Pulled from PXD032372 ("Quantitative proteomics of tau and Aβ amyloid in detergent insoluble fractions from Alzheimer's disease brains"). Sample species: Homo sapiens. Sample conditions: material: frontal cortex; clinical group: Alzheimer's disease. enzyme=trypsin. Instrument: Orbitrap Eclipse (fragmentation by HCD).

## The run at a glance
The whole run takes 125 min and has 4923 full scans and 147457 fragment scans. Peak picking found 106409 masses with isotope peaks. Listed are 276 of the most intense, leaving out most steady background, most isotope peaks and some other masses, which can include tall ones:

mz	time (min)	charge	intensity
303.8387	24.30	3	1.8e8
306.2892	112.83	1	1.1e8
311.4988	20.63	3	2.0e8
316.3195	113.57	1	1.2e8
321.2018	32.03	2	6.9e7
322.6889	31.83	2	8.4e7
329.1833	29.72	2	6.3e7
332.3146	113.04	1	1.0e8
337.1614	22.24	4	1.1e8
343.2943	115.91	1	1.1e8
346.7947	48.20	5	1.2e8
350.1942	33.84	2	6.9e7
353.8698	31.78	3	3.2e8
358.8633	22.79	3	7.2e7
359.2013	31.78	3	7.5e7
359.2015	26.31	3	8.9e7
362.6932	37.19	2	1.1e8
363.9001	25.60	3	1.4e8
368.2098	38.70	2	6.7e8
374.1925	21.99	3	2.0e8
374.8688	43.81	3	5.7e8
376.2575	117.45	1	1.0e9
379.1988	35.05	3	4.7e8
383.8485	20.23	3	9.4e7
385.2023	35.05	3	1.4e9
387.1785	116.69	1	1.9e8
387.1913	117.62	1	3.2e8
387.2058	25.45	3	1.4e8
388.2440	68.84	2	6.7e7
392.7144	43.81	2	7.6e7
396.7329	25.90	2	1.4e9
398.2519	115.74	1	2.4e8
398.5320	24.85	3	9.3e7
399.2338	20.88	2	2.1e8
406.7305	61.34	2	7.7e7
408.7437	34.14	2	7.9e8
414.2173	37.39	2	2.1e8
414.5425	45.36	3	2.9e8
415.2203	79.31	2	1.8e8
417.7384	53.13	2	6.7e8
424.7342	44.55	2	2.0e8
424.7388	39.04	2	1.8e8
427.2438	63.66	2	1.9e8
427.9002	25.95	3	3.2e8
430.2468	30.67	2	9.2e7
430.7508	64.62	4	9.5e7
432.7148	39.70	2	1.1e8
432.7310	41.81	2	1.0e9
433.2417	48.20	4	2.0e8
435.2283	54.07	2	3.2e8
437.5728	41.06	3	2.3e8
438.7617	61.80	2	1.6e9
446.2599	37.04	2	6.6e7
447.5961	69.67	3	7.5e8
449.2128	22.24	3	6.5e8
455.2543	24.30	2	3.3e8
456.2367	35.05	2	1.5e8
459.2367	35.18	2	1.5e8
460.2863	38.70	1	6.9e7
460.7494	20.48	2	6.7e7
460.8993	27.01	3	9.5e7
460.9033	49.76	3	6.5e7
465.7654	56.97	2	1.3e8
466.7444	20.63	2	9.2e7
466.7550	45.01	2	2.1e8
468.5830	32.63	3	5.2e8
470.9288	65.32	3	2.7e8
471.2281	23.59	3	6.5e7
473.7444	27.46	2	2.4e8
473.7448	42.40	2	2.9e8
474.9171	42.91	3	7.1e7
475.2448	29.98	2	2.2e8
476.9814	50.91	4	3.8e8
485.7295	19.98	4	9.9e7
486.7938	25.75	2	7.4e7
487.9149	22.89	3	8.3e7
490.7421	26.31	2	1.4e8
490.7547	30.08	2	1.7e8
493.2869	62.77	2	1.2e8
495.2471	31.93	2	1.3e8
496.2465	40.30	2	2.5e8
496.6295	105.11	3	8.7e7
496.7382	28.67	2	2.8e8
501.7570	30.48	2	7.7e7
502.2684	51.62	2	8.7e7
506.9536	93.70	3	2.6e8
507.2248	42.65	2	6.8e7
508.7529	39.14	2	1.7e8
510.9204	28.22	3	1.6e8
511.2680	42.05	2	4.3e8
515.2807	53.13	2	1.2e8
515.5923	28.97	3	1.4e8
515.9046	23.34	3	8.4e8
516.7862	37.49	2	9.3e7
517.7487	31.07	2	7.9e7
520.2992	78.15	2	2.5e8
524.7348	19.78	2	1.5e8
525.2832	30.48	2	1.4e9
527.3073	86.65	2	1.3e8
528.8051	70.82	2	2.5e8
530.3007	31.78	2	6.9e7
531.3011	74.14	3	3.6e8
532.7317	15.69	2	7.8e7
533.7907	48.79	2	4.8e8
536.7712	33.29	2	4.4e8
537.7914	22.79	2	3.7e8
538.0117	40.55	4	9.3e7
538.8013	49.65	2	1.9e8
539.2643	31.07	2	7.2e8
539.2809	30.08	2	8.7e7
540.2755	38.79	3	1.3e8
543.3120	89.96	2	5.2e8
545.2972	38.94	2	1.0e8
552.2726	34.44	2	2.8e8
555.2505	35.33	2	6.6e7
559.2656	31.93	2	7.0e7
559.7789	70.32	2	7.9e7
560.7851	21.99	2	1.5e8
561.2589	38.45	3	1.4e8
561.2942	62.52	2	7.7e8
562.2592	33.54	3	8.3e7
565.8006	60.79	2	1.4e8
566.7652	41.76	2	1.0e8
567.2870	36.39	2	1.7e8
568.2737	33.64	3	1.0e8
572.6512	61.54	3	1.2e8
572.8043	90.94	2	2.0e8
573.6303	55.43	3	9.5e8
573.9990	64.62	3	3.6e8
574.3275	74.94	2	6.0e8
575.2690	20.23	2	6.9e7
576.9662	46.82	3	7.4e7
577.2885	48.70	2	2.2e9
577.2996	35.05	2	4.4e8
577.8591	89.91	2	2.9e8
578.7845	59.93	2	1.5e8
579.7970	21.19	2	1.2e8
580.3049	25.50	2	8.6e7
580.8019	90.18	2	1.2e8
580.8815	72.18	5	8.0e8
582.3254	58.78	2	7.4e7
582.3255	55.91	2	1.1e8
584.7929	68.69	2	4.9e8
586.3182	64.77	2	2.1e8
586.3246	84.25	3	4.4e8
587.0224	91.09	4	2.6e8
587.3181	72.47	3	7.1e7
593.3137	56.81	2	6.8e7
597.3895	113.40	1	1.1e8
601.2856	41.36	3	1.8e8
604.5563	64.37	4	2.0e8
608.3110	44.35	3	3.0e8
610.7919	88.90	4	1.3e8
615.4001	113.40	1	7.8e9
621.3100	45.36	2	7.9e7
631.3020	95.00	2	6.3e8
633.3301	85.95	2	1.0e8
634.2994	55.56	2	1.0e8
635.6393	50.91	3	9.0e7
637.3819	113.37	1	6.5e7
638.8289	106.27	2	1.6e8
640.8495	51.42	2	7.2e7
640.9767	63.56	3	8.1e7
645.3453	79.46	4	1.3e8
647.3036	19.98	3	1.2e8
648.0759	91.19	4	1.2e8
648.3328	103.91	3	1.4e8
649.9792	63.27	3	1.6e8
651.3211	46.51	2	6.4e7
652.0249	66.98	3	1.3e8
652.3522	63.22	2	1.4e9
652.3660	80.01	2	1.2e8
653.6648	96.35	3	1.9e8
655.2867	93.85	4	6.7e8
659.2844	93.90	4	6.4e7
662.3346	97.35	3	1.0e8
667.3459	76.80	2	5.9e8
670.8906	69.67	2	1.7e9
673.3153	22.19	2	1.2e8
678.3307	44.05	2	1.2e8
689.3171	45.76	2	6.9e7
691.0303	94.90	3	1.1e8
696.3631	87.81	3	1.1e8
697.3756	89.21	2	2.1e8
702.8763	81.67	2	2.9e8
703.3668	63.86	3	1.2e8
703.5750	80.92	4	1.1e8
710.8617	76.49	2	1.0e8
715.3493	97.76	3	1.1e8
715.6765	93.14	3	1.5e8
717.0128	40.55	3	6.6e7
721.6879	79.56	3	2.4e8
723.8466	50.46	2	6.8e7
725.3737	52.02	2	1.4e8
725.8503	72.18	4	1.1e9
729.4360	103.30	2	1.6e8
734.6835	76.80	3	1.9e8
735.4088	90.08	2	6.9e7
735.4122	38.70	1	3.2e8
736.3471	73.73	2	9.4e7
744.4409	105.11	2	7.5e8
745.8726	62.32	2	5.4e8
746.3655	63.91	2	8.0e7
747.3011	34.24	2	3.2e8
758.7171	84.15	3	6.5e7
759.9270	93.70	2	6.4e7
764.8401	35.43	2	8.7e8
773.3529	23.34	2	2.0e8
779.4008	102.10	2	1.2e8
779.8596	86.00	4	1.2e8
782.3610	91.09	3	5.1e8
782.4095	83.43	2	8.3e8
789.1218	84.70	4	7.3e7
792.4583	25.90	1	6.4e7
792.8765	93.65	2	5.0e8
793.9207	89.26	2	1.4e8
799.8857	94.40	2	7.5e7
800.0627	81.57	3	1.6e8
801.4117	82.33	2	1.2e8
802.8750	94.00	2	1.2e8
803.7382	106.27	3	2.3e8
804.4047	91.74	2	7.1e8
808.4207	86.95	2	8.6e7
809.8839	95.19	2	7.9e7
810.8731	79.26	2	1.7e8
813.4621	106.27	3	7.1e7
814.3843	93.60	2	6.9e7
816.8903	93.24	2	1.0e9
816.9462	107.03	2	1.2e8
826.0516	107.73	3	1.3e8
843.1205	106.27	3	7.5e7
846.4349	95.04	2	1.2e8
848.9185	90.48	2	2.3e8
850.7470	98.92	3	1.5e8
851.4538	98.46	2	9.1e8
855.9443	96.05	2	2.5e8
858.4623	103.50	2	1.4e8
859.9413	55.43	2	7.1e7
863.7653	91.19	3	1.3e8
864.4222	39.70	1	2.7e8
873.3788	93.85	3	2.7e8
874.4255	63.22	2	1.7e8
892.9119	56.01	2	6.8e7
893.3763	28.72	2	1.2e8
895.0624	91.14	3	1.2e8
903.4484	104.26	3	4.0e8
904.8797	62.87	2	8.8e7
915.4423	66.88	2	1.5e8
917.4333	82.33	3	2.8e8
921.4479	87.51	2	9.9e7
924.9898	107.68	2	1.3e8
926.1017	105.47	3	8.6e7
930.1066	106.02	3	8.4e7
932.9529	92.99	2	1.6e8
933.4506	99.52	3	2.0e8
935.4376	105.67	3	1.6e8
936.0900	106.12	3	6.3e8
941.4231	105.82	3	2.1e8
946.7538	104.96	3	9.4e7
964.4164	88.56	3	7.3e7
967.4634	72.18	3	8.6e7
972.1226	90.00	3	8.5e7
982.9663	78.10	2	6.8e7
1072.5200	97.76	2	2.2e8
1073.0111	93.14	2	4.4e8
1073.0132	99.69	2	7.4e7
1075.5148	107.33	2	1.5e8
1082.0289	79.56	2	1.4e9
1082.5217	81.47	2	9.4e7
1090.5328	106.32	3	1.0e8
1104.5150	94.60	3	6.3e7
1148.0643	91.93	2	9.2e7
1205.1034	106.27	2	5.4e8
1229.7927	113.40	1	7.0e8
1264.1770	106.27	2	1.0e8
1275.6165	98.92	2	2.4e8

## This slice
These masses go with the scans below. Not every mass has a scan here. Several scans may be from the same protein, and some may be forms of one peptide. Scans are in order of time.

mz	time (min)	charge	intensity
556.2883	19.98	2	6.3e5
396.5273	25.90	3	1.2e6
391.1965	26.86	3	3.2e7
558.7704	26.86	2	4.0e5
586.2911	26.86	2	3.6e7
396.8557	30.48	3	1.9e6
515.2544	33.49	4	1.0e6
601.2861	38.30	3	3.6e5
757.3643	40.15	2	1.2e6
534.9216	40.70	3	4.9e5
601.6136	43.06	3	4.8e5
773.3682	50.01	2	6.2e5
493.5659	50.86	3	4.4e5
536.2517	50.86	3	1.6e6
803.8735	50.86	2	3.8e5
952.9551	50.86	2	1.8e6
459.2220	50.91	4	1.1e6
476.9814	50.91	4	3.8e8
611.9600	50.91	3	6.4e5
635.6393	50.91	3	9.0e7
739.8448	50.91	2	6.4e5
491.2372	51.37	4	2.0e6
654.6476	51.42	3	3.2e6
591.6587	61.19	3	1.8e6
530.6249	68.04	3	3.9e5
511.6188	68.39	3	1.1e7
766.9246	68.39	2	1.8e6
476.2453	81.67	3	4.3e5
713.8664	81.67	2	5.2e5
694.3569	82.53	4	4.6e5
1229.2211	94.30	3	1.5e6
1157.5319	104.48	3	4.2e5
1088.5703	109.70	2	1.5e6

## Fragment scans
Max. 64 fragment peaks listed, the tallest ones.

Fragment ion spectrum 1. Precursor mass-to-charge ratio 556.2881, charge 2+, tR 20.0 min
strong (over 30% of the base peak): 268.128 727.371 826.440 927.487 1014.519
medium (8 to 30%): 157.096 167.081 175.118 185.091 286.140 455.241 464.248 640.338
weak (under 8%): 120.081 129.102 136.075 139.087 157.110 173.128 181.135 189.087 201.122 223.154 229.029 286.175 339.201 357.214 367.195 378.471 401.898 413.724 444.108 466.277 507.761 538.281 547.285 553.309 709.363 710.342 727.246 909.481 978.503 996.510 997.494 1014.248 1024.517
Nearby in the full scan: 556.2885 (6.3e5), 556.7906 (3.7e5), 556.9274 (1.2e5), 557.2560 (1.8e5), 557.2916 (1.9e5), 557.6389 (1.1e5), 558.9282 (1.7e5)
Fragment assignments: 175.118 y1 | 466.277 y3 | 553.309 y4 | 640.338 y5 | 727.371 y6 | 826.440 y7 | 413.724 y7²⁺ | 927.487 y8 | 464.248 y8²⁺ | 1014.519 y9 | 507.761 y9²⁺ | 185.091 b2 | 286.140 b3 | 157.110 y1-H2O | 709.363 y6-H2O | 710.342 y6-NH3 | 909.481 y8-H2O | 455.241 y8-H2O²⁺ | 996.510 y9-H2O | 997.494 y9-NH3 | 167.081 b2-H2O | 268.128 b3-H2O | 367.195 b4-H2O | 157.096 a2 | 547.285 precursor-H2O²⁺ | 173.128 int(TV-CO) | 189.087 int(ST) | 201.122 int(TV) | 136.075 imm. Y
Peptide candidates: {"PSTVSSSYKR": "confident"}

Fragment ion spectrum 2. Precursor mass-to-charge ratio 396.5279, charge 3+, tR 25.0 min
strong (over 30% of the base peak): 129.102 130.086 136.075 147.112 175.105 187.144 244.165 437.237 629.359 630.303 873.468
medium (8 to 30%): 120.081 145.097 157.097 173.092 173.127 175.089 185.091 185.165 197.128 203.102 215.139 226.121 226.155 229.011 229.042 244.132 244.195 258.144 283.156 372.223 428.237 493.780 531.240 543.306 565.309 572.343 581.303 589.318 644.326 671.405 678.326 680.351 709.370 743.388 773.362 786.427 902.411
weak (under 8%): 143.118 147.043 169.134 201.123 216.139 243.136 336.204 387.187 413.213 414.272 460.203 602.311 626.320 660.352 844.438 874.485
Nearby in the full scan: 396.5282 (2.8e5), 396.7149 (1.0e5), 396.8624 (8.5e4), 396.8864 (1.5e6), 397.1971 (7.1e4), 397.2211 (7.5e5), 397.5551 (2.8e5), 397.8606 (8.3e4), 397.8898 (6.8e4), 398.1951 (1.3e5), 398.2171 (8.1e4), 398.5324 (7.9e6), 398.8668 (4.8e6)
Fragment assignments: 147.112 y1 | 413.213 y3 | 626.320 y5 | 773.362 y6 | 387.187 y6²⁺ | 902.411 y7 | 173.092 b2 | 129.102 y1-H2O | 130.086 y1-NH3 | 258.144 y2-H2O | 145.097 a2
Peptide candidates: {"ATLEM[+15.9949]VNHEK": "fairly confident"}

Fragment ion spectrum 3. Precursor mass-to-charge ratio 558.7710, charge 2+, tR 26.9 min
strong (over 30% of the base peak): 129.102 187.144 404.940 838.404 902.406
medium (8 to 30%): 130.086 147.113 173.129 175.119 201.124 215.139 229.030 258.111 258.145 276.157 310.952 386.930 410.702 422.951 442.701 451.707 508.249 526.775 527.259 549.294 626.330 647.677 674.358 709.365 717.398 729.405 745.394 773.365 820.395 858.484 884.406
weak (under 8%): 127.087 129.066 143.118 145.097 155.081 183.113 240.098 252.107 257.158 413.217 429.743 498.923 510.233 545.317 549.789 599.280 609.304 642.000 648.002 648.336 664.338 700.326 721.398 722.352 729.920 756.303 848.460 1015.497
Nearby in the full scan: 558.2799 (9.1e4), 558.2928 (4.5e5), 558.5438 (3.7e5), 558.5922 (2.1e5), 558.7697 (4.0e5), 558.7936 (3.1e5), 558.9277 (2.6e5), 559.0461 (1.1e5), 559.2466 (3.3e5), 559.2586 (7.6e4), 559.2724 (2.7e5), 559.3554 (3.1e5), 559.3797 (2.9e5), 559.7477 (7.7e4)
Relative to scan 2, the neutral mass is about 71.03 Da lighter. The peaks in common include that scan's y1, y3, y5, y6 and y7.
Fragment assignments: 147.113 y1 | 276.157 y2 | 413.217 y3 | 527.259 y4 | 626.330 y5 | 773.365 y6 | 902.406 y7 | 451.707 y7²⁺ | 1015.497 y8 | 508.249 y8²⁺ | 215.139 b2 | 129.102 y1-H2O | 130.086 y1-NH3 | 258.145 y2-H2O | 510.233 y4-NH3 | 609.304 y5-NH3 | 709.365 y6-CH4SO | 838.404 y7-CH4SO | 884.406 y7-H2O | 442.701 y7-H2O²⁺ | 187.144 a2 | 526.775 precursor-CH4SO²⁺
Peptide candidates: {"TLEM[+15.9949]VNHEK": "confident"}

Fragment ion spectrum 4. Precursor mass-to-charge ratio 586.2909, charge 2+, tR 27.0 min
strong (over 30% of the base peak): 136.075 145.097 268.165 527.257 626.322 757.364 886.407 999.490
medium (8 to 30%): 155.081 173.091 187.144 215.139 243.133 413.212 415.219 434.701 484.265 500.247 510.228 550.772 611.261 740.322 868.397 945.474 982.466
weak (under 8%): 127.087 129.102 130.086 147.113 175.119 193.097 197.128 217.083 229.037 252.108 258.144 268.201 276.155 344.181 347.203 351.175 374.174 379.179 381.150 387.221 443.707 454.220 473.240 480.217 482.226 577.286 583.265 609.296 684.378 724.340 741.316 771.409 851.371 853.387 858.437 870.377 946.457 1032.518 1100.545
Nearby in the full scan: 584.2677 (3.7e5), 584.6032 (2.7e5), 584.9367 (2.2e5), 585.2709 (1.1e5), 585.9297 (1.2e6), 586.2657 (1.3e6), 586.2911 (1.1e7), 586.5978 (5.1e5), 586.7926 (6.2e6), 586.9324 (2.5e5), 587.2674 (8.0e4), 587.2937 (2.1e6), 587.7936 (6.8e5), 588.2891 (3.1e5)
Against scan 2, this peptide measures about 15.99 Da lighter. The peaks in common include that scan's b2, y1, y3 and y5. Shifted by that mass: that scan's y6 to 757.364, y7 to 886.407.
Fragment assignments: 147.113 y1 | 276.155 y2 | 413.212 y3 | 527.257 y4 | 626.322 y5 | 757.364 y6 | 886.407 y7 | 443.707 y7²⁺ | 999.490 y8 | 500.247 y8²⁺ | 1100.545 y9 | 550.772 y9²⁺ | 173.091 b2 | 415.219 b4 | 129.102 y1-H2O | 130.086 y1-NH3 | 258.144 y2-H2O | 510.228 y4-NH3 | 609.296 y5-NH3 | 868.397 y7-H2O | 434.701 y7-H2O²⁺ | 982.466 y8-NH3 | 155.081 b2-H2O | 268.165 b3-H2O | 145.097 a2 | 387.221 a4 | 577.286 precursor-H2O²⁺ | 187.144 int(TL-CO) | 197.128 int(TL-H2O) | 215.139 int(TL) | 243.133 int(LE) | 252.108 int(NH) | 344.181 int(TLE) | 351.175 int(VNH) | 374.174 int(LEM) | 381.150 int(NHE) | 473.240 int(LEMV) | 480.217 int(VNHE)
Peptide candidates: {"ATLEMVNHEK": "confident"}
Further peaks fit a co-eluting peptide: AGYSTDESSSSSLHATR/3 at m/z 585.93, with 175.119 y1 | 347.203 y3 | 484.265 y4 | 684.378 y6 | 771.409 y7 | 858.437 y8 | 945.474 y9

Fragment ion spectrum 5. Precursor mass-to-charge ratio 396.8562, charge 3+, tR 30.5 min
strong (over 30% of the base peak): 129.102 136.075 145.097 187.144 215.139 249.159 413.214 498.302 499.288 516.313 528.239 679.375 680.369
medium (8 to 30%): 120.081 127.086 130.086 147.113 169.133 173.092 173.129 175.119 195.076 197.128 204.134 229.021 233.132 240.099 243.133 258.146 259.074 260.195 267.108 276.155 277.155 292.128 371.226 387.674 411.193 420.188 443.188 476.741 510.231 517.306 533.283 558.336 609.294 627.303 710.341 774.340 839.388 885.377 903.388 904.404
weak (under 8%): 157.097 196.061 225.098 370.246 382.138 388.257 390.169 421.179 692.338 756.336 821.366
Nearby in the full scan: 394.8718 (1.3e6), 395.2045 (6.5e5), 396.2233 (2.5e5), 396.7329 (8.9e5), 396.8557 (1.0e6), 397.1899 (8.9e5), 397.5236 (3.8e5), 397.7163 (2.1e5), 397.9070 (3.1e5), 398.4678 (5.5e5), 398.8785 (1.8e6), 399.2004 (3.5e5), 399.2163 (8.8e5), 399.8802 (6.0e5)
Compared with scan 2, this peptide measures about 0.98 Da heavier. The peaks in common include scan 2's b2, y1 and y3. Shifted by that mass, divided by the ion's charge: scan 2's y5 to 627.303, y6 to 774.340, y6²⁺ to 387.674, y7 to 903.388.
Fragment assignments: 147.113 y1 | 276.155 y2 | 413.214 y3 | 528.239 y4 | 627.303 y5 | 774.340 y6 | 387.674 y6²⁺ | 903.388 y7 | 173.092 b2 | 129.102 y1-H2O | 130.086 y1-NH3 | 258.146 y2-H2O | 510.231 y4-H2O | 609.294 y5-H2O | 710.341 y6-CH4SO | 756.336 y6-H2O | 839.388 y7-CH4SO | 885.377 y7-H2O | 443.188 y7-H2O²⁺ | 145.097 a2 | 390.169 int(LEM[+15.9949])
Peptide candidates: {"ATLEM[+15.9949]VN[+0.9840]HEK": "confident"}

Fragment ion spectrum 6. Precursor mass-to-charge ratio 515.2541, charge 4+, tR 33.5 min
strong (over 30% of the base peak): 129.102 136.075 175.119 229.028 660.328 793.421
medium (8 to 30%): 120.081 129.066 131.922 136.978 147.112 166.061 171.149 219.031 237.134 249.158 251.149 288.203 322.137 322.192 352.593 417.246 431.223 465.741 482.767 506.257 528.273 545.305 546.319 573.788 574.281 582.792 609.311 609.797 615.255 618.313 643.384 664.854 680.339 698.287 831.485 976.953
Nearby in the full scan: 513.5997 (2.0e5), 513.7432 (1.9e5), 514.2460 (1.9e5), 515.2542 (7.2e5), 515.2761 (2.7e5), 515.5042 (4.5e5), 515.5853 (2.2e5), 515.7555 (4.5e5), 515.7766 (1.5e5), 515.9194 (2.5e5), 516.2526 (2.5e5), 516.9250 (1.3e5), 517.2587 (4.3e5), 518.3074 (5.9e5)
Fragment assignments: 175.119 y1 | 288.203 y2 | 417.246 y3 | 545.305 y4 | 660.328 y5 | 680.339 b6 | 582.792 b11²⁺ | 618.313 b12²⁺ | 528.273 y4-NH3 | 120.081 b2-H2O²⁺ | 431.223 b8-H2O²⁺ | 573.788 b11-H2O²⁺ | 574.281 b11-NH3²⁺ | 609.311 b12-H2O²⁺ | 609.797 b12-NH3²⁺ | 136.075 imm. Y
Peptide candidates: {"QKQASHAQLGDAYDQEIR": "fairly confident"}

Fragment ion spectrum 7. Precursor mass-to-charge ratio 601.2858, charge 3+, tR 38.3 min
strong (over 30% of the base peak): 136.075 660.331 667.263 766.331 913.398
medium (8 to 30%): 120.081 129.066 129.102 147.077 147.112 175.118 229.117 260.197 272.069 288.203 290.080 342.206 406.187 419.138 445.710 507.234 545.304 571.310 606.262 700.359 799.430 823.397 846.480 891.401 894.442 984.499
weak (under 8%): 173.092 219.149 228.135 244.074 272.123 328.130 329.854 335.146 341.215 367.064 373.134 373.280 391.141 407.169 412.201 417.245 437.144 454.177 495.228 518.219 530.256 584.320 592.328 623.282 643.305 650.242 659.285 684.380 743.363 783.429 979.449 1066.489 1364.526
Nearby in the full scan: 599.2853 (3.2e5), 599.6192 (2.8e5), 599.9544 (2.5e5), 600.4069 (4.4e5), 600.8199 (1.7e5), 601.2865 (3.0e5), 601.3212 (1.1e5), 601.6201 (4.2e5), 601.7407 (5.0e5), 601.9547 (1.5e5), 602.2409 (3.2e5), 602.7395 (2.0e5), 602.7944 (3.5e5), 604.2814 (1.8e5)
Against scan 6, this peptide measures about 256.15 Da lighter. Shared peaks include that scan's y1, y2, y3, y4 and y5.
Fragment assignments: 175.118 y1 | 288.203 y2 | 417.245 y3 | 545.304 y4 | 660.331 y5 | 823.397 y6 | 412.201 y6²⁺ | 894.442 y7 | 1066.489 y9 | 495.228 b5 | 623.282 b6 | 979.449 b10 | 643.305 y5-NH3 | 406.187 b4-H2O | 407.169 b4-NH3 | 606.262 b6-NH3 | 891.401 b9-NH3 | 445.710 b9-H2O²⁺ | 373.134 int(DQE) | 136.075 imm. Y
Peptide candidates: {"QASHAQLGDAYDQEIR": "confident"}
Further peaks fit a co-eluting peptide: EC[+57.0215]FVC[+57.0215]TAC[+57.0215]R/2 at m/z 601.74, with 290.080 b2 | 507.234 y4 | 667.263 y5 | 766.331 y6 | 913.398 y7

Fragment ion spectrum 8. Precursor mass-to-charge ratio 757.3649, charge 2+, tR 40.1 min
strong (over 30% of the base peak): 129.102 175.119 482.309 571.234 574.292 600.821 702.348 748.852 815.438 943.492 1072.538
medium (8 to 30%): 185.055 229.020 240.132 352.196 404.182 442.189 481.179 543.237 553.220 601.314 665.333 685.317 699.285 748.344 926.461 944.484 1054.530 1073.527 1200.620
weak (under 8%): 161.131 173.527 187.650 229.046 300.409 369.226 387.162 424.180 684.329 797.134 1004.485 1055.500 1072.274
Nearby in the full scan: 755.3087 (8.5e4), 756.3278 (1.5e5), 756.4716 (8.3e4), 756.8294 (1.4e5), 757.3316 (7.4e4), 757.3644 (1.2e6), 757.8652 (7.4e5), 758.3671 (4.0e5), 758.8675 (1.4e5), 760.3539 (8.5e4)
Fragment assignments: 175.119 y1 | 404.182 y3 | 574.292 y5 | 702.348 y6 | 815.438 y7 | 943.492 y8 | 1072.538 y9 | 1200.620 y10 | 600.821 y10²⁺ | 665.333 y11²⁺ | 185.055 b2 | 442.189 b4 | 571.234 b5 | 699.285 b6 | 387.162 y3-NH3 | 684.329 y6-H2O | 685.317 y6-NH3 | 926.461 y8-NH3 | 1054.530 y9-H2O | 1055.500 y9-NH3 | 424.180 b4-H2O | 553.220 b5-H2O | 543.237 a5 | 748.344 precursor-H2O²⁺ | 748.852 precursor-NH3²⁺
Peptide candidates: {"SN[-17.0265]EKEQLQGLNDR": "leaning"}

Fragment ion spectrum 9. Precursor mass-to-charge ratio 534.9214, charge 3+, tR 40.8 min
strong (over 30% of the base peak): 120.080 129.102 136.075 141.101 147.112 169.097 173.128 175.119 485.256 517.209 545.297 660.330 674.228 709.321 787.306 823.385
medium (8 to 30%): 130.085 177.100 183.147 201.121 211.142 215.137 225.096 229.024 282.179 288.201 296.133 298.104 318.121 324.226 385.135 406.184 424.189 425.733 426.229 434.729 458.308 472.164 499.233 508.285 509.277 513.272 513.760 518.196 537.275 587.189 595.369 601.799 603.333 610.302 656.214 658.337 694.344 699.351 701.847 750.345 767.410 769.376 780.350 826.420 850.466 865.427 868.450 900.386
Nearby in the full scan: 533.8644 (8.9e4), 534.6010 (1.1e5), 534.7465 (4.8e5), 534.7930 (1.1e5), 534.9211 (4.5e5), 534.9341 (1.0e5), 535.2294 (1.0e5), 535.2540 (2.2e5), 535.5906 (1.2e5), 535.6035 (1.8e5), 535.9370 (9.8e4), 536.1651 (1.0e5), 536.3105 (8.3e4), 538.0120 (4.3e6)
Relative to scan 7, this peptide measures about 199.09 Da lighter. The peaks in common include scan 7's y1, y2, y4, y5 and y6. Moved by the same mass: that scan's b5 to 296.133 (b3 here), b6 to 424.189 (b4 here), b10 to 780.350 (b8 here).
Fragment assignments: 175.119 y1 | 288.201 y2 | 545.297 y4 | 660.330 y5 | 823.385 y6 | 225.096 b2 | 296.133 b3 | 424.189 b4 | 537.275 b5 | 709.321 b7 | 780.350 b8 | 406.184 b4-H2O | 509.277 a5 | 136.075 imm. Y
Peptide candidates: {"SHAQLGDAYDQEIR": "confident"}

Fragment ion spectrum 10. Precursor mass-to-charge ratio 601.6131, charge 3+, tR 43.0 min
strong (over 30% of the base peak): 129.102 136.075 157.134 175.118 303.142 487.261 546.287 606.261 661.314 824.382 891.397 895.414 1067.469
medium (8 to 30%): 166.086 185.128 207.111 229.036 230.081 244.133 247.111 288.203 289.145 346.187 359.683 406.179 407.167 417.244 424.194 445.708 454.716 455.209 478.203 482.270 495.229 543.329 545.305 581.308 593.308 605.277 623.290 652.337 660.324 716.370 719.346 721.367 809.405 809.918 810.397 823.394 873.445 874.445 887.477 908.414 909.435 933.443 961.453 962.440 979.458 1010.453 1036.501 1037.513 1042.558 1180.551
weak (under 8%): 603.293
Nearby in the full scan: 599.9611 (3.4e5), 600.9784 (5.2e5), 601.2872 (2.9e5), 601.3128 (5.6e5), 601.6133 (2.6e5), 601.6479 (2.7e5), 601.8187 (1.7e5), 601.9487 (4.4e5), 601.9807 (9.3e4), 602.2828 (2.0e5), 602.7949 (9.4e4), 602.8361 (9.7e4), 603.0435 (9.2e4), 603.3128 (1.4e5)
Relative to scan 7, this peptide measures about 0.98 Da heavier. The peaks in common include scan 7's b5, b6, b10, y1, y2 and y3. Moved by the same mass: that scan's y4 to 546.287, y5 to 661.314, y6 to 824.382, y7 to 895.414, y9 to 1067.469.
Fragment assignments: 175.118 y1 | 288.203 y2 | 417.244 y3 | 546.287 y4 | 661.314 y5 | 824.382 y6 | 895.414 y7 | 1010.453 y8 | 1067.469 y9 | 1180.551 y10 | 424.194 b4 | 495.229 b5 | 623.290 b6 | 908.414 b9 | 454.716 b9²⁺ | 979.458 b10 | 406.179 b4-H2O | 407.167 b4-NH3 | 478.203 b5-NH3 | 605.277 b6-H2O | 606.261 b6-NH3 | 303.142 b6-H2O²⁺ | 719.346 b7-NH3 | 359.683 b7-H2O²⁺ | 891.397 b9-NH3 | 445.708 b9-H2O²⁺ | 961.453 b10-H2O | 962.440 b10-NH3 | 136.075 imm. Y
Peptide candidates: {"QASHAQLGDAYDQ[+0.9840]EIR": "confident"}

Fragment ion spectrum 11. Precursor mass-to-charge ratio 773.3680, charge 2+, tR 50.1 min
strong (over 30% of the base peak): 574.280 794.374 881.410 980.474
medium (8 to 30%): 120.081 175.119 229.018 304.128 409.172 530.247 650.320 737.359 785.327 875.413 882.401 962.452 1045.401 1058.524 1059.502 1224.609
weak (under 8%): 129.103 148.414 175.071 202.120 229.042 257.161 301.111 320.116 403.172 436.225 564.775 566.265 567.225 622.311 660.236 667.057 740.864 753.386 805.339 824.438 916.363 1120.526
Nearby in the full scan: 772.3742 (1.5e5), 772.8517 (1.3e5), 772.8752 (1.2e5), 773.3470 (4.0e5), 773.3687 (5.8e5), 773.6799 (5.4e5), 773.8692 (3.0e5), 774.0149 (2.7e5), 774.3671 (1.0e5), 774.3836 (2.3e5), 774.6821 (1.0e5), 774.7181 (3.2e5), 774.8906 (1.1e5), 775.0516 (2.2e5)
Fragment assignments: 175.119 y1 | 650.320 y6 | 737.359 y7 | 794.374 y8 | 881.410 y9 | 980.474 y10 | 175.071 b2 | 409.172 b4 | 304.128 b3-H2O | 120.081 imm. F
Peptide candidates: {"SSFSRVSGSPSSGFR selected as M+1": "fairly confident"}

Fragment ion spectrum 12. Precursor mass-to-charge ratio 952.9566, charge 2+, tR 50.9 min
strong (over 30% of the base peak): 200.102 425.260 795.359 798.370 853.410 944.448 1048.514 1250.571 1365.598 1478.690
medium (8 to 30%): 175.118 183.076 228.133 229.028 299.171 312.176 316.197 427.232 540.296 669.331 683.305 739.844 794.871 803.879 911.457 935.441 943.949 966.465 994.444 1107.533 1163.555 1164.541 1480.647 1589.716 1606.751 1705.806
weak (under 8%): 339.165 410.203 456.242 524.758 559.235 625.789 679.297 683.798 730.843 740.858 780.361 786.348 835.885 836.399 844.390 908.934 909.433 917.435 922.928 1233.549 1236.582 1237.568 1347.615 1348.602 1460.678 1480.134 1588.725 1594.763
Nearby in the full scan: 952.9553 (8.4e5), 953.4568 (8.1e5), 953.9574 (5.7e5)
Fragment assignments: 175.118 y1 | 312.176 y2 | 425.260 y3 | 669.331 y5 | 798.370 y6 | 911.457 y7 | 1048.514 y8 | 524.758 y8²⁺ | 1163.555 y9 | 1250.571 y10 | 625.789 y10²⁺ | 1365.598 y11 | 1478.690 y12 | 739.844 y12²⁺ | 1606.751 y13 | 803.879 y13²⁺ | 1705.806 y14 | 853.410 y14²⁺ | 917.435 y15²⁺ | 200.102 b2 | 299.171 b3 | 427.232 b4 | 994.444 b9 | 1107.533 b10 | 1236.582 b11 | 1480.647 b13 | 780.361 y6-H2O | 1233.549 y10-NH3 | 1460.678 y12-H2O | 730.843 y12-H2O²⁺ | 1588.725 y13-H2O | 1589.716 y13-NH3 | 794.871 y13-H2O²⁺ | 795.359 y13-NH3²⁺ | 908.934 y15-NH3²⁺ | 183.076 b2-NH3 | 410.203 b4-NH3 | 1347.615 b12-H2O | 1348.602 b12-NH3 | 966.465 a9 | 943.949 precursor-H2O²⁺ | 944.448 precursor-NH3²⁺ | 228.133 int(QV) | 456.242 int(VQLD) | 909.433 y15-NH3²⁺+i
Peptide candidates: {"AQVQLDSDHLEEDIHR": "confident"}

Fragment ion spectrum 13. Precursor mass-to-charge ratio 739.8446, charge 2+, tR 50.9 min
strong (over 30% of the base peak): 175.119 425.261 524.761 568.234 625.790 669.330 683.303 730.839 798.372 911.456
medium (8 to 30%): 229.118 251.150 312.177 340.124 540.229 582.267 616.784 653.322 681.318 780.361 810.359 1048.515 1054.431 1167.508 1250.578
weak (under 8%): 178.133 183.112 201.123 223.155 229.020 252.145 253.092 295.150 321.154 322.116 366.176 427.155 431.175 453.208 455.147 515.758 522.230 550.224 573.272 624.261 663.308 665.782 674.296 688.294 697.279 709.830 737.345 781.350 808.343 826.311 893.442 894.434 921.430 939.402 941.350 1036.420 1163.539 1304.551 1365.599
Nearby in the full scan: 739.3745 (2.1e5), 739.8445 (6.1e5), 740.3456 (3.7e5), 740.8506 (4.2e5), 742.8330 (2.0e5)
Against scan 12, the neutral mass is about 426.22 Da lighter. Recurring here: that scan's y6, y7, y8, y8²⁺, y9, y10, y10²⁺ and y11. Shifted by that mass: scan 12's b10 to 681.318 (b6 here), b11 to 810.359 (b7 here), b13 to 1054.431 (b9 here).
Fragment assignments: 175.119 y1 | 312.177 y2 | 425.261 y3 | 669.330 y5 | 798.372 y6 | 911.456 y7 | 1048.515 y8 | 524.761 y8²⁺ | 1163.539 y9 | 1250.578 y10 | 625.790 y10²⁺ | 1365.599 y11 | 683.303 y11²⁺ | 229.118 b2 | 431.175 b4 | 568.234 b5 | 681.318 b6 | 810.359 b7 | 939.402 b8 | 1054.431 b9 | 1167.508 b10 | 295.150 y2-NH3 | 780.361 y6-H2O | 781.350 y6-NH3 | 893.442 y7-H2O | 894.434 y7-NH3 | 515.758 y8-H2O²⁺ | 573.272 y9-H2O²⁺ | 616.784 y10-H2O²⁺ | 674.296 y11-H2O²⁺ | 550.224 b5-H2O | 663.308 b6-H2O | 1036.420 b9-H2O | 201.123 a2 | 653.322 a6 | 730.839 precursor-H2O²⁺ | 223.155 int(HL-CO) | 251.150 int(HL) | 253.092 int(DH) | 322.116 int(SDH-H2O) | 340.124 int(SDH) | 366.176 int(DHL) | 453.208 int(SDHL)
Peptide candidates: {"LDSDHLEEDIHR": "confident"}

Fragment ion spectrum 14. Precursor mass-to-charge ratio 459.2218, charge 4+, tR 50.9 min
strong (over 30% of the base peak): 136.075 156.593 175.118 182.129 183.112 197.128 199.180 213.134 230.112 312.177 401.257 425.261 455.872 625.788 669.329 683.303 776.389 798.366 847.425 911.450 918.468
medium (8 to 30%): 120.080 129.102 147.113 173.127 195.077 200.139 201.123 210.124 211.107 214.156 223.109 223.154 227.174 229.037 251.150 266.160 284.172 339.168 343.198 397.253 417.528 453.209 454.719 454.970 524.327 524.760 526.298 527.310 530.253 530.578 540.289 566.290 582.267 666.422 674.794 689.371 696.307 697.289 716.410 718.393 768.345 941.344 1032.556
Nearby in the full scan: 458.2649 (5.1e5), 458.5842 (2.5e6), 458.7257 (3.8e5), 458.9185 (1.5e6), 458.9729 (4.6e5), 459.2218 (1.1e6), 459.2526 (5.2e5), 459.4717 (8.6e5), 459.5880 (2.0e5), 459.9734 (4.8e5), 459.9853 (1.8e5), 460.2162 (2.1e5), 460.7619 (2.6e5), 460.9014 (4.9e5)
Compared with scan 12, this peptide measures about 71.04 Da lighter. The peaks in common include that scan's y1, y2, y3, y5, y6, y7, y8²⁺ and y10²⁺.
Fragment assignments: 175.118 y1 | 312.177 y2 | 156.593 y2²⁺ | 425.261 y3 | 213.134 y3²⁺ | 540.289 y4 | 669.329 y5 | 798.366 y6 | 911.450 y7 | 524.760 y8²⁺ | 582.267 y9²⁺ | 625.788 y10²⁺ | 417.528 y10³⁺ | 683.303 y11²⁺ | 455.872 y11³⁺ | 674.794 y11-NH3²⁺ | 210.124 b2-H2O | 211.107 b2-NH3 | 339.168 b3-NH3 | 566.290 b5-H2O | 768.345 b7-H2O | 453.209 b8-H2O²⁺ | 696.307 b12-H2O²⁺ | 200.139 a2 | 454.719 precursor-H2O⁴⁺ | 454.970 precursor-NH3⁴⁺ | 223.154 int(HL-CO) | 251.150 int(HL)
Peptide candidates: {"QVQLDSDHLEEDIHR": "confident"}

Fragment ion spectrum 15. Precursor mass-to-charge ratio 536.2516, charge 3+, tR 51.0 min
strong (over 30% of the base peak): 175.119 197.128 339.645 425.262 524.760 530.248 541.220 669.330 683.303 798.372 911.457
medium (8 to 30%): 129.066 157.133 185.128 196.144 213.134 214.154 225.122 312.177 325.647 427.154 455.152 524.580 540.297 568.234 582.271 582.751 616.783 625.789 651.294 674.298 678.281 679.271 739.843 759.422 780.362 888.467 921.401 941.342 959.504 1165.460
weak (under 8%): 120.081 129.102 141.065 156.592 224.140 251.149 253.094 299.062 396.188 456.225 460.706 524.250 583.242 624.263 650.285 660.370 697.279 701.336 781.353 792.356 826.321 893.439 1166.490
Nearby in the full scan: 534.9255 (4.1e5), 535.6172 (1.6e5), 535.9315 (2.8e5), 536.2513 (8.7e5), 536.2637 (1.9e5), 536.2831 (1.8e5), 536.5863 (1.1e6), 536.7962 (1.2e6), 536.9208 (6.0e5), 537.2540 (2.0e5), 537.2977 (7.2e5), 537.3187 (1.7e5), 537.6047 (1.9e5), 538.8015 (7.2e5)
Compared with scan 13, the neutral mass is about 128.06 Da heavier. Recurring here: that scan's y2, y3, y5, y6, y7, y8²⁺, y10²⁺ and y11²⁺.
Fragment assignments: 175.119 y1 | 312.177 y2 | 156.592 y2²⁺ | 425.262 y3 | 213.134 y3²⁺ | 669.330 y5 | 798.372 y6 | 911.457 y7 | 524.760 y8²⁺ | 582.271 y9²⁺ | 625.789 y10²⁺ | 683.303 y11²⁺ | 739.843 y12²⁺ | 780.362 y6-H2O | 781.353 y6-NH3 | 893.439 y7-H2O | 616.783 y10-H2O²⁺ | 674.298 y11-H2O²⁺ | 224.140 b2-H2O | 225.122 b2-NH3 | 541.220 b5-H2O | 678.281 b6-H2O | 679.271 b6-NH3 | 339.645 b6-H2O²⁺ | 792.356 b7-NH3 | 396.188 b7-H2O²⁺ | 921.401 b8-NH3 | 460.706 b8-H2O²⁺ | 1165.460 b10-NH3 | 214.154 a2 | 530.248 precursor-H2O³⁺ | 251.149 int(HL) | 253.094 int(DH) | 455.152 int(DSDH)
Peptide candidates: {"QLDSDHLEEDIHR": "confident"}

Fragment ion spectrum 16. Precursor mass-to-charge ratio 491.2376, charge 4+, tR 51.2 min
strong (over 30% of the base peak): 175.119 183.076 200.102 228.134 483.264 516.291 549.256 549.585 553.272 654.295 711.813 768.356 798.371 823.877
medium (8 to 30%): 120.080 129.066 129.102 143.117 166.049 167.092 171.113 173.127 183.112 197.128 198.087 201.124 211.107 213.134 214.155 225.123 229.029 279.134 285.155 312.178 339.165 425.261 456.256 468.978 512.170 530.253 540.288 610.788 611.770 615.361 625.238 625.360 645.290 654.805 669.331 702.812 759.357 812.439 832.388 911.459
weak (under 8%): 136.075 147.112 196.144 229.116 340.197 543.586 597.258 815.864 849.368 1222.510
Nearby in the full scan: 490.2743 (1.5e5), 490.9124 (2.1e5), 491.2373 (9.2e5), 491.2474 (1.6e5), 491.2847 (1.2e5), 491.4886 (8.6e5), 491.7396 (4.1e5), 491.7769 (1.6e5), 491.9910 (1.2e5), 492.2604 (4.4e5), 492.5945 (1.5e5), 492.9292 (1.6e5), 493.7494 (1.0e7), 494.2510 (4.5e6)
Compared with scan 12, this peptide measures about 57.02 Da heavier. Recurring here: that scan's b2, y1, y2, y3, y5, y6 and y7. Moved by the same mass, divided by the ion's charge: scan 12's y8²⁺ to 553.272, y10²⁺ to 654.295, y12²⁺ to 768.356, y13²⁺ to 832.388.
Fragment assignments: 175.119 y1 | 312.178 y2 | 425.261 y3 | 213.134 y3²⁺ | 540.288 y4 | 669.331 y5 | 798.371 y6 | 911.459 y7 | 553.272 y8²⁺ | 610.788 y9²⁺ | 654.295 y10²⁺ | 711.813 y11²⁺ | 768.356 y12²⁺ | 832.388 y13²⁺ | 200.102 b2 | 645.290 y10-H2O²⁺ | 759.357 y12-H2O²⁺ | 823.877 y13-NH3²⁺ | 183.076 b2-NH3 | 201.124 int(LD-CO) | 228.134 int(QV) | 229.116 int(LD) | 512.170 int(DSDH[+57.0215])
Peptide candidates: {"AQVQLDSDH[+57.0215]LEEDIHR": "fairly confident"}

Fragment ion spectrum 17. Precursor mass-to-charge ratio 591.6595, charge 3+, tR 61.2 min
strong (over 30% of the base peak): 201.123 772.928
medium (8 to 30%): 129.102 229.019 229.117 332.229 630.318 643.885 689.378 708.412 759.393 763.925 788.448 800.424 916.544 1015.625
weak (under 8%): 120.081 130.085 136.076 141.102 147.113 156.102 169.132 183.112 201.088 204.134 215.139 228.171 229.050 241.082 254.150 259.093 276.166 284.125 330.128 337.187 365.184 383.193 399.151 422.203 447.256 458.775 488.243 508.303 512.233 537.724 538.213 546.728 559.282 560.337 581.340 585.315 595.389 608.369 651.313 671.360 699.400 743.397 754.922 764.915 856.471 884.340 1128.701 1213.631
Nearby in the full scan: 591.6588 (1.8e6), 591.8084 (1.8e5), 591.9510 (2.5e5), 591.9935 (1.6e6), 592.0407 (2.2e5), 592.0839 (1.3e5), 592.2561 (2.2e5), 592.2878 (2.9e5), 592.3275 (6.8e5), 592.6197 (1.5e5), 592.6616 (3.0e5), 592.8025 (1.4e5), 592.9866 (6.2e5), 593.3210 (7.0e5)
Fragment assignments: 147.113 y1 | 332.229 y2 | 447.256 y3 | 560.337 y4 | 689.378 y5 | 788.448 y6 | 916.544 y7 | 458.775 y7²⁺ | 1015.625 y8 | 508.303 y8²⁺ | 1128.701 y9 | 608.369 y10²⁺ | 643.885 y11²⁺ | 708.412 y12²⁺ | 772.928 y13²⁺ | 229.117 b2 | 1213.631 b11 | 129.102 y1-H2O | 130.085 y1-NH3 | 671.360 y5-H2O | 699.400 y12-H2O²⁺ | 763.925 y13-H2O²⁺ | 201.123 a2 | 201.088 int(EA) | 228.171 int(VK) | 241.082 int(EE-H2O) | 259.093 int(EE) | 330.128 int(EEA)
Peptide candidates: {"DIEEASLVKVELDK[+57.0215]K": "leaning"}

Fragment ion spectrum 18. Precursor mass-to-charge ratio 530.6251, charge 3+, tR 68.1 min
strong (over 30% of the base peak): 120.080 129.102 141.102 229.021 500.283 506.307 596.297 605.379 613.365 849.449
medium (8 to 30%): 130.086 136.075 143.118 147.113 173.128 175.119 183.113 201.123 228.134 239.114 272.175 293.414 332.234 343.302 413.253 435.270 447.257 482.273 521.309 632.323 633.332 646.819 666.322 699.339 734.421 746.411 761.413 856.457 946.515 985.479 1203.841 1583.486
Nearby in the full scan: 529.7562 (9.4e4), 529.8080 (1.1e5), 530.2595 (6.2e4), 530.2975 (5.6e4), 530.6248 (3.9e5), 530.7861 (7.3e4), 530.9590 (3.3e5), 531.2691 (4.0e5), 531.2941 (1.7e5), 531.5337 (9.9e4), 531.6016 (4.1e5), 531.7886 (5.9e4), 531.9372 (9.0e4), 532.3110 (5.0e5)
Fragment assignments: none made
Peptide candidates: unknown

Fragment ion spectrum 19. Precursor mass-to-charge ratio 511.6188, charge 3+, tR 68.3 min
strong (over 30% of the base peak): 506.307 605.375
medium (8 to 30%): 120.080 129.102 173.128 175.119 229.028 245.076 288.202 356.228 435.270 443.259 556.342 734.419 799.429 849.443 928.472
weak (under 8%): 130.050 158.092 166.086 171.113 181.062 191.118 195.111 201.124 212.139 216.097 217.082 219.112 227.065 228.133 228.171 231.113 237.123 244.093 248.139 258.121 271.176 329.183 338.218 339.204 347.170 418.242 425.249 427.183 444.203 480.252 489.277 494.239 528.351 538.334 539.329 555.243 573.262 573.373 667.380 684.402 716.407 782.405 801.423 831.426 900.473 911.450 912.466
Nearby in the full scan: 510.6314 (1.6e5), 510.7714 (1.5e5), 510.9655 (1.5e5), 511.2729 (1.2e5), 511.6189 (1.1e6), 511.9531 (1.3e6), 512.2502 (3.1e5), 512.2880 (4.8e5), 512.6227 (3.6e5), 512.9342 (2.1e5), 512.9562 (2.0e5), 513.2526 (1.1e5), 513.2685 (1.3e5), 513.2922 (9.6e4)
Fragment assignments: 175.119 y1 | 288.202 y2 | 435.270 y3 | 506.307 y4 | 605.375 y5 | 734.419 y6 | 849.443 y7 | 228.171 b2 | 356.228 b3 | 443.259 b4 | 556.342 b5 | 684.402 b6 | 799.429 b7 | 928.472 b8 | 158.092 y1-NH3 | 271.176 y2-NH3 | 418.242 y3-NH3 | 489.277 y4-NH3 | 716.407 y6-H2O | 831.426 y7-H2O | 480.252 y8-H2O²⁺ | 338.218 b3-H2O | 339.204 b3-NH3 | 425.249 b4-H2O | 538.334 b5-H2O | 667.380 b6-NH3 | 782.405 b7-NH3 | 911.450 b8-NH3 | 528.351 a5 | 900.473 a8 | 171.113 int(VA) | 173.128 int(SL-CO) | 191.118 int(AF-CO) | 201.124 int(SL) | 216.097 int(QS) | 217.082 int(DE-CO) | 219.112 int(AF) | 227.065 int(DE-H2O) | 228.133 int(VQ) | 244.093 int(QD) | 245.076 int(DE) | 329.183 int(QSL) | 120.080 imm. F
Peptide candidates: {"KVQSLQDEVAFLR": "confident"}

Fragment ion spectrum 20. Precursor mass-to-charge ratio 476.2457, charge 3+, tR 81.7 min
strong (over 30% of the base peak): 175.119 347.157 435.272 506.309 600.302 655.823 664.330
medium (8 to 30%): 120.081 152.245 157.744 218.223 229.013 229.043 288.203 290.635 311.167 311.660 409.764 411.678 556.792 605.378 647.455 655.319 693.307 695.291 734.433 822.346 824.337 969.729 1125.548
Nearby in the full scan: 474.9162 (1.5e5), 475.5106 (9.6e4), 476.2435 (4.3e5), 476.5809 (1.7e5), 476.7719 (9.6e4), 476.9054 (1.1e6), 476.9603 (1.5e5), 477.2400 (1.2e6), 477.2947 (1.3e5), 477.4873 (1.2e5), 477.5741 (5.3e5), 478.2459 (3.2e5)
Against scan 19, the neutral mass is about 106.12 Da lighter. The peaks in common include that scan's y1, y2, y3, y4, y5 and y6. Shifted by that mass: that scan's b7 to 693.307 (b6 here), b8 to 822.346 (b7 here).
Fragment assignments: 175.119 y1 | 288.203 y2 | 435.272 y3 | 506.309 y4 | 605.378 y5 | 734.433 y6 | 556.792 y9²⁺ | 600.302 y10²⁺ | 664.330 y11²⁺ | 693.307 b6 | 822.346 b7 | 655.319 y11-H2O²⁺ | 655.823 y11-NH3²⁺ | 120.081 imm. F
Peptide candidates: {"VQSLQDEVAFLR with a sodium ion in place of a proton (+21.982 Da) (unlocalised)": "fairly confident"}

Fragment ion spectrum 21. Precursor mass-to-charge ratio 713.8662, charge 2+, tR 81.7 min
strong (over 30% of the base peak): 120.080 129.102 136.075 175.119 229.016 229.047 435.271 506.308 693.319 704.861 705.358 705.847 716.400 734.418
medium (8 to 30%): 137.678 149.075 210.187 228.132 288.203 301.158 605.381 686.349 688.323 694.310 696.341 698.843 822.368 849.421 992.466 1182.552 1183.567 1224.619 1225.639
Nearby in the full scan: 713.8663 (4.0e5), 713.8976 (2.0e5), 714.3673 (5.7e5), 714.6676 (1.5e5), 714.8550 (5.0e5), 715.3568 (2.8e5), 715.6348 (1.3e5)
Same neutral mass as scan 20, in a different charge state and at about the same time. The peaks in common include scan 20's b6, y1, y2, y3, y4, y5 and y6.
Fragment assignments: 175.119 y1 | 288.203 y2 | 435.271 y3 | 506.308 y4 | 605.381 y5 | 734.418 y6 | 228.132 b2 | 693.319 b6 | 822.368 b7 | 992.466 b9 | 704.861 precursor-H2O²⁺ | 705.358 precursor-NH3²⁺ | 120.080 imm. F
Peptide candidates: {"VQSLQDEVAFLR plus a sodium ion in place of a proton (+21.982 Da), site not determined": "fairly confident"}

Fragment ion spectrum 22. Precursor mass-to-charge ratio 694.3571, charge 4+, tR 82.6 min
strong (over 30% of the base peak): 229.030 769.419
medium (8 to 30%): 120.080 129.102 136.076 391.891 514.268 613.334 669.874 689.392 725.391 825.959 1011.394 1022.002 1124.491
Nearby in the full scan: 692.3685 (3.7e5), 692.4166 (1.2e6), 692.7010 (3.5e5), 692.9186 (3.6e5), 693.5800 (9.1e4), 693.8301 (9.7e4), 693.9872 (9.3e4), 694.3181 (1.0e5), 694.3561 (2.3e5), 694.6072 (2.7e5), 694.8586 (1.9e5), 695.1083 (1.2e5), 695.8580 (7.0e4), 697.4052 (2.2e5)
Fragment assignments: 689.392 y5 | 613.334 y10²⁺ | 669.874 y11²⁺ | 769.419 y13²⁺ | 825.959 y14²⁺ | 1011.394 b9 | 1124.491 b10 | 129.102 y1-H2O | 725.391 y12-NH3²⁺
Peptide candidates: {"SNHEEEVADLLAQIQASHITVE[+57.0215]RK": "doubtful", "SNHEEEVADLLAQIQASH[+57.0215]ITVERK": "doubtful"}

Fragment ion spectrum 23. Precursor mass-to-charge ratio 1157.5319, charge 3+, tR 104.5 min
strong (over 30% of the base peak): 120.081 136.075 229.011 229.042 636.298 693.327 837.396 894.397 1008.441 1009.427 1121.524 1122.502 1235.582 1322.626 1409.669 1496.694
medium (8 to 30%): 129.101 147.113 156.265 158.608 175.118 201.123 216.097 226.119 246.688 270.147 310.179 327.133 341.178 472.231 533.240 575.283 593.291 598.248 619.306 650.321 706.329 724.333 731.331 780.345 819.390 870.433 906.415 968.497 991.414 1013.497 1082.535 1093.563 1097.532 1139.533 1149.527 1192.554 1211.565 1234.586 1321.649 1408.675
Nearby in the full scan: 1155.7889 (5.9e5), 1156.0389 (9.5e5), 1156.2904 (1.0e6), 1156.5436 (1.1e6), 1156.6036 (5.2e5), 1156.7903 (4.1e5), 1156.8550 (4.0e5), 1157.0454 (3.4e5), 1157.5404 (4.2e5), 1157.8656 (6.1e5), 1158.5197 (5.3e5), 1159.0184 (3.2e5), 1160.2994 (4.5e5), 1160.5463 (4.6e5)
Fragment assignments: 147.113 y1 | 310.179 y2 | 636.298 y6 | 693.327 y7 | 780.345 y8 | 894.397 y10 | 1008.441 y11 | 1121.524 y12 | 1234.586 y13 | 1321.649 y14 | 1408.675 y15 | 593.291 b6 | 724.333 b7 | 1082.535 b11 | 1211.565 b12 | 129.101 y1-H2O | 991.414 y11-NH3 | 575.283 b6-H2O | 706.329 b7-H2O | 201.123 int(LS) | 216.097 int(SQ) | 327.133 int(PGGD) | 120.081 imm. F | 136.075 imm. Y | 1409.669 y15+i
Peptide candidates: {"LAYSSAMLSSAESSLDFSQSSSLLNGGSGPGGDYK": "fairly confident"}

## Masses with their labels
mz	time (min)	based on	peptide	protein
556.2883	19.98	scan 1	PSTVSSSYKR	NEFM
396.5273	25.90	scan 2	ATLEM[+15.9949]VNHEK	NEFM
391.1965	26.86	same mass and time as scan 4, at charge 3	ATLEMVNHEK	NEFM
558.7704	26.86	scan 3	TLEM[+15.9949]VNHEK	NEFM
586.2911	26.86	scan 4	ATLEMVNHEK	NEFM
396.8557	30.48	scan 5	ATLEM[+15.9949]VN[+0.9840]HEK	NEFM
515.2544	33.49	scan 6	QKQASHAQLGDAYDQEIR	NEFM
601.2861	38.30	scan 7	QASHAQLGDAYDQEIR	NEFM
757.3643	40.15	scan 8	SN[-17.0265]EKEQLQGLNDR (uncertain)	NEFM, if the peptide is right
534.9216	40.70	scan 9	SHAQLGDAYDQEIR	NEFM
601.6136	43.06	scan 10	QASHAQLGDAYDQ[+0.9840]EIR	NEFM
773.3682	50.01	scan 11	SSFSRVSGSPSSGFR selected as M+1	NEFM
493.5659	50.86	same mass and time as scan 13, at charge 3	LDSDHLEEDIHR	NEFM
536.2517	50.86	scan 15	QLDSDHLEEDIHR	NEFM
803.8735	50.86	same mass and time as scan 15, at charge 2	QLDSDHLEEDIHR	NEFM
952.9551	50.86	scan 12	AQVQLDSDHLEEDIHR	NEFM
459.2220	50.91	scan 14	QVQLDSDHLEEDIHR	NEFM
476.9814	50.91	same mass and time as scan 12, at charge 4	AQVQLDSDHLEEDIHR	NEFM
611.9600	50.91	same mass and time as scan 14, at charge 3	QVQLDSDHLEEDIHR	NEFM
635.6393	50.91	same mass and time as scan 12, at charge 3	AQVQLDSDHLEEDIHR	NEFM
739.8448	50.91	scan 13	LDSDHLEEDIHR	NEFM
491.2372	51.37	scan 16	AQVQLDSDH[+57.0215]LEEDIHR	NEFM
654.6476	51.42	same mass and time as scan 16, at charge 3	AQVQLDSDH[+57.0215]LEEDIHR	NEFM
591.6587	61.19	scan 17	DIEEASLVKVELDK[+57.0215]K (uncertain)	NEFM, if the peptide is right
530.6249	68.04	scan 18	no label	-
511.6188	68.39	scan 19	KVQSLQDEVAFLR	NEFM
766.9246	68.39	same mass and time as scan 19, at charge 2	KVQSLQDEVAFLR	NEFM
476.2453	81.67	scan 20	VQSLQDEVAFLR with a sodium ion in place of a proton (+21.982 Da) (unlocalised)	NEFM
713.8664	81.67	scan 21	VQSLQDEVAFLR, carrying a sodium ion in place of a proton (+21.982 Da) at an undetermined site	NEFM
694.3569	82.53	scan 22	SNHEEEVADLLAQIQASHITVE[+57.0215]RK (only a guess)	NEFM, if the peptide is right
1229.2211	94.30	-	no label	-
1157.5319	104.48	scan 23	LAYSSAMLSSAESSLDFSQSSSLLNGGSGPGGDYK	NEFM
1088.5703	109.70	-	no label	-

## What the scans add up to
- Scans 1, 2, 3, 4, 5, 6, 7, 9, 10, 11, 12, 13, 14, 15, 16, 19, 20, 21 and 23: 14 peptides of Neurofilament medium polypeptide (NEFM, P07197). These scans cover residues 22-36, 45-54, 61-95, 138-155, 159-184 and 223-235 of its 916 residues. Scans 8, 17 and 22 may belong here too.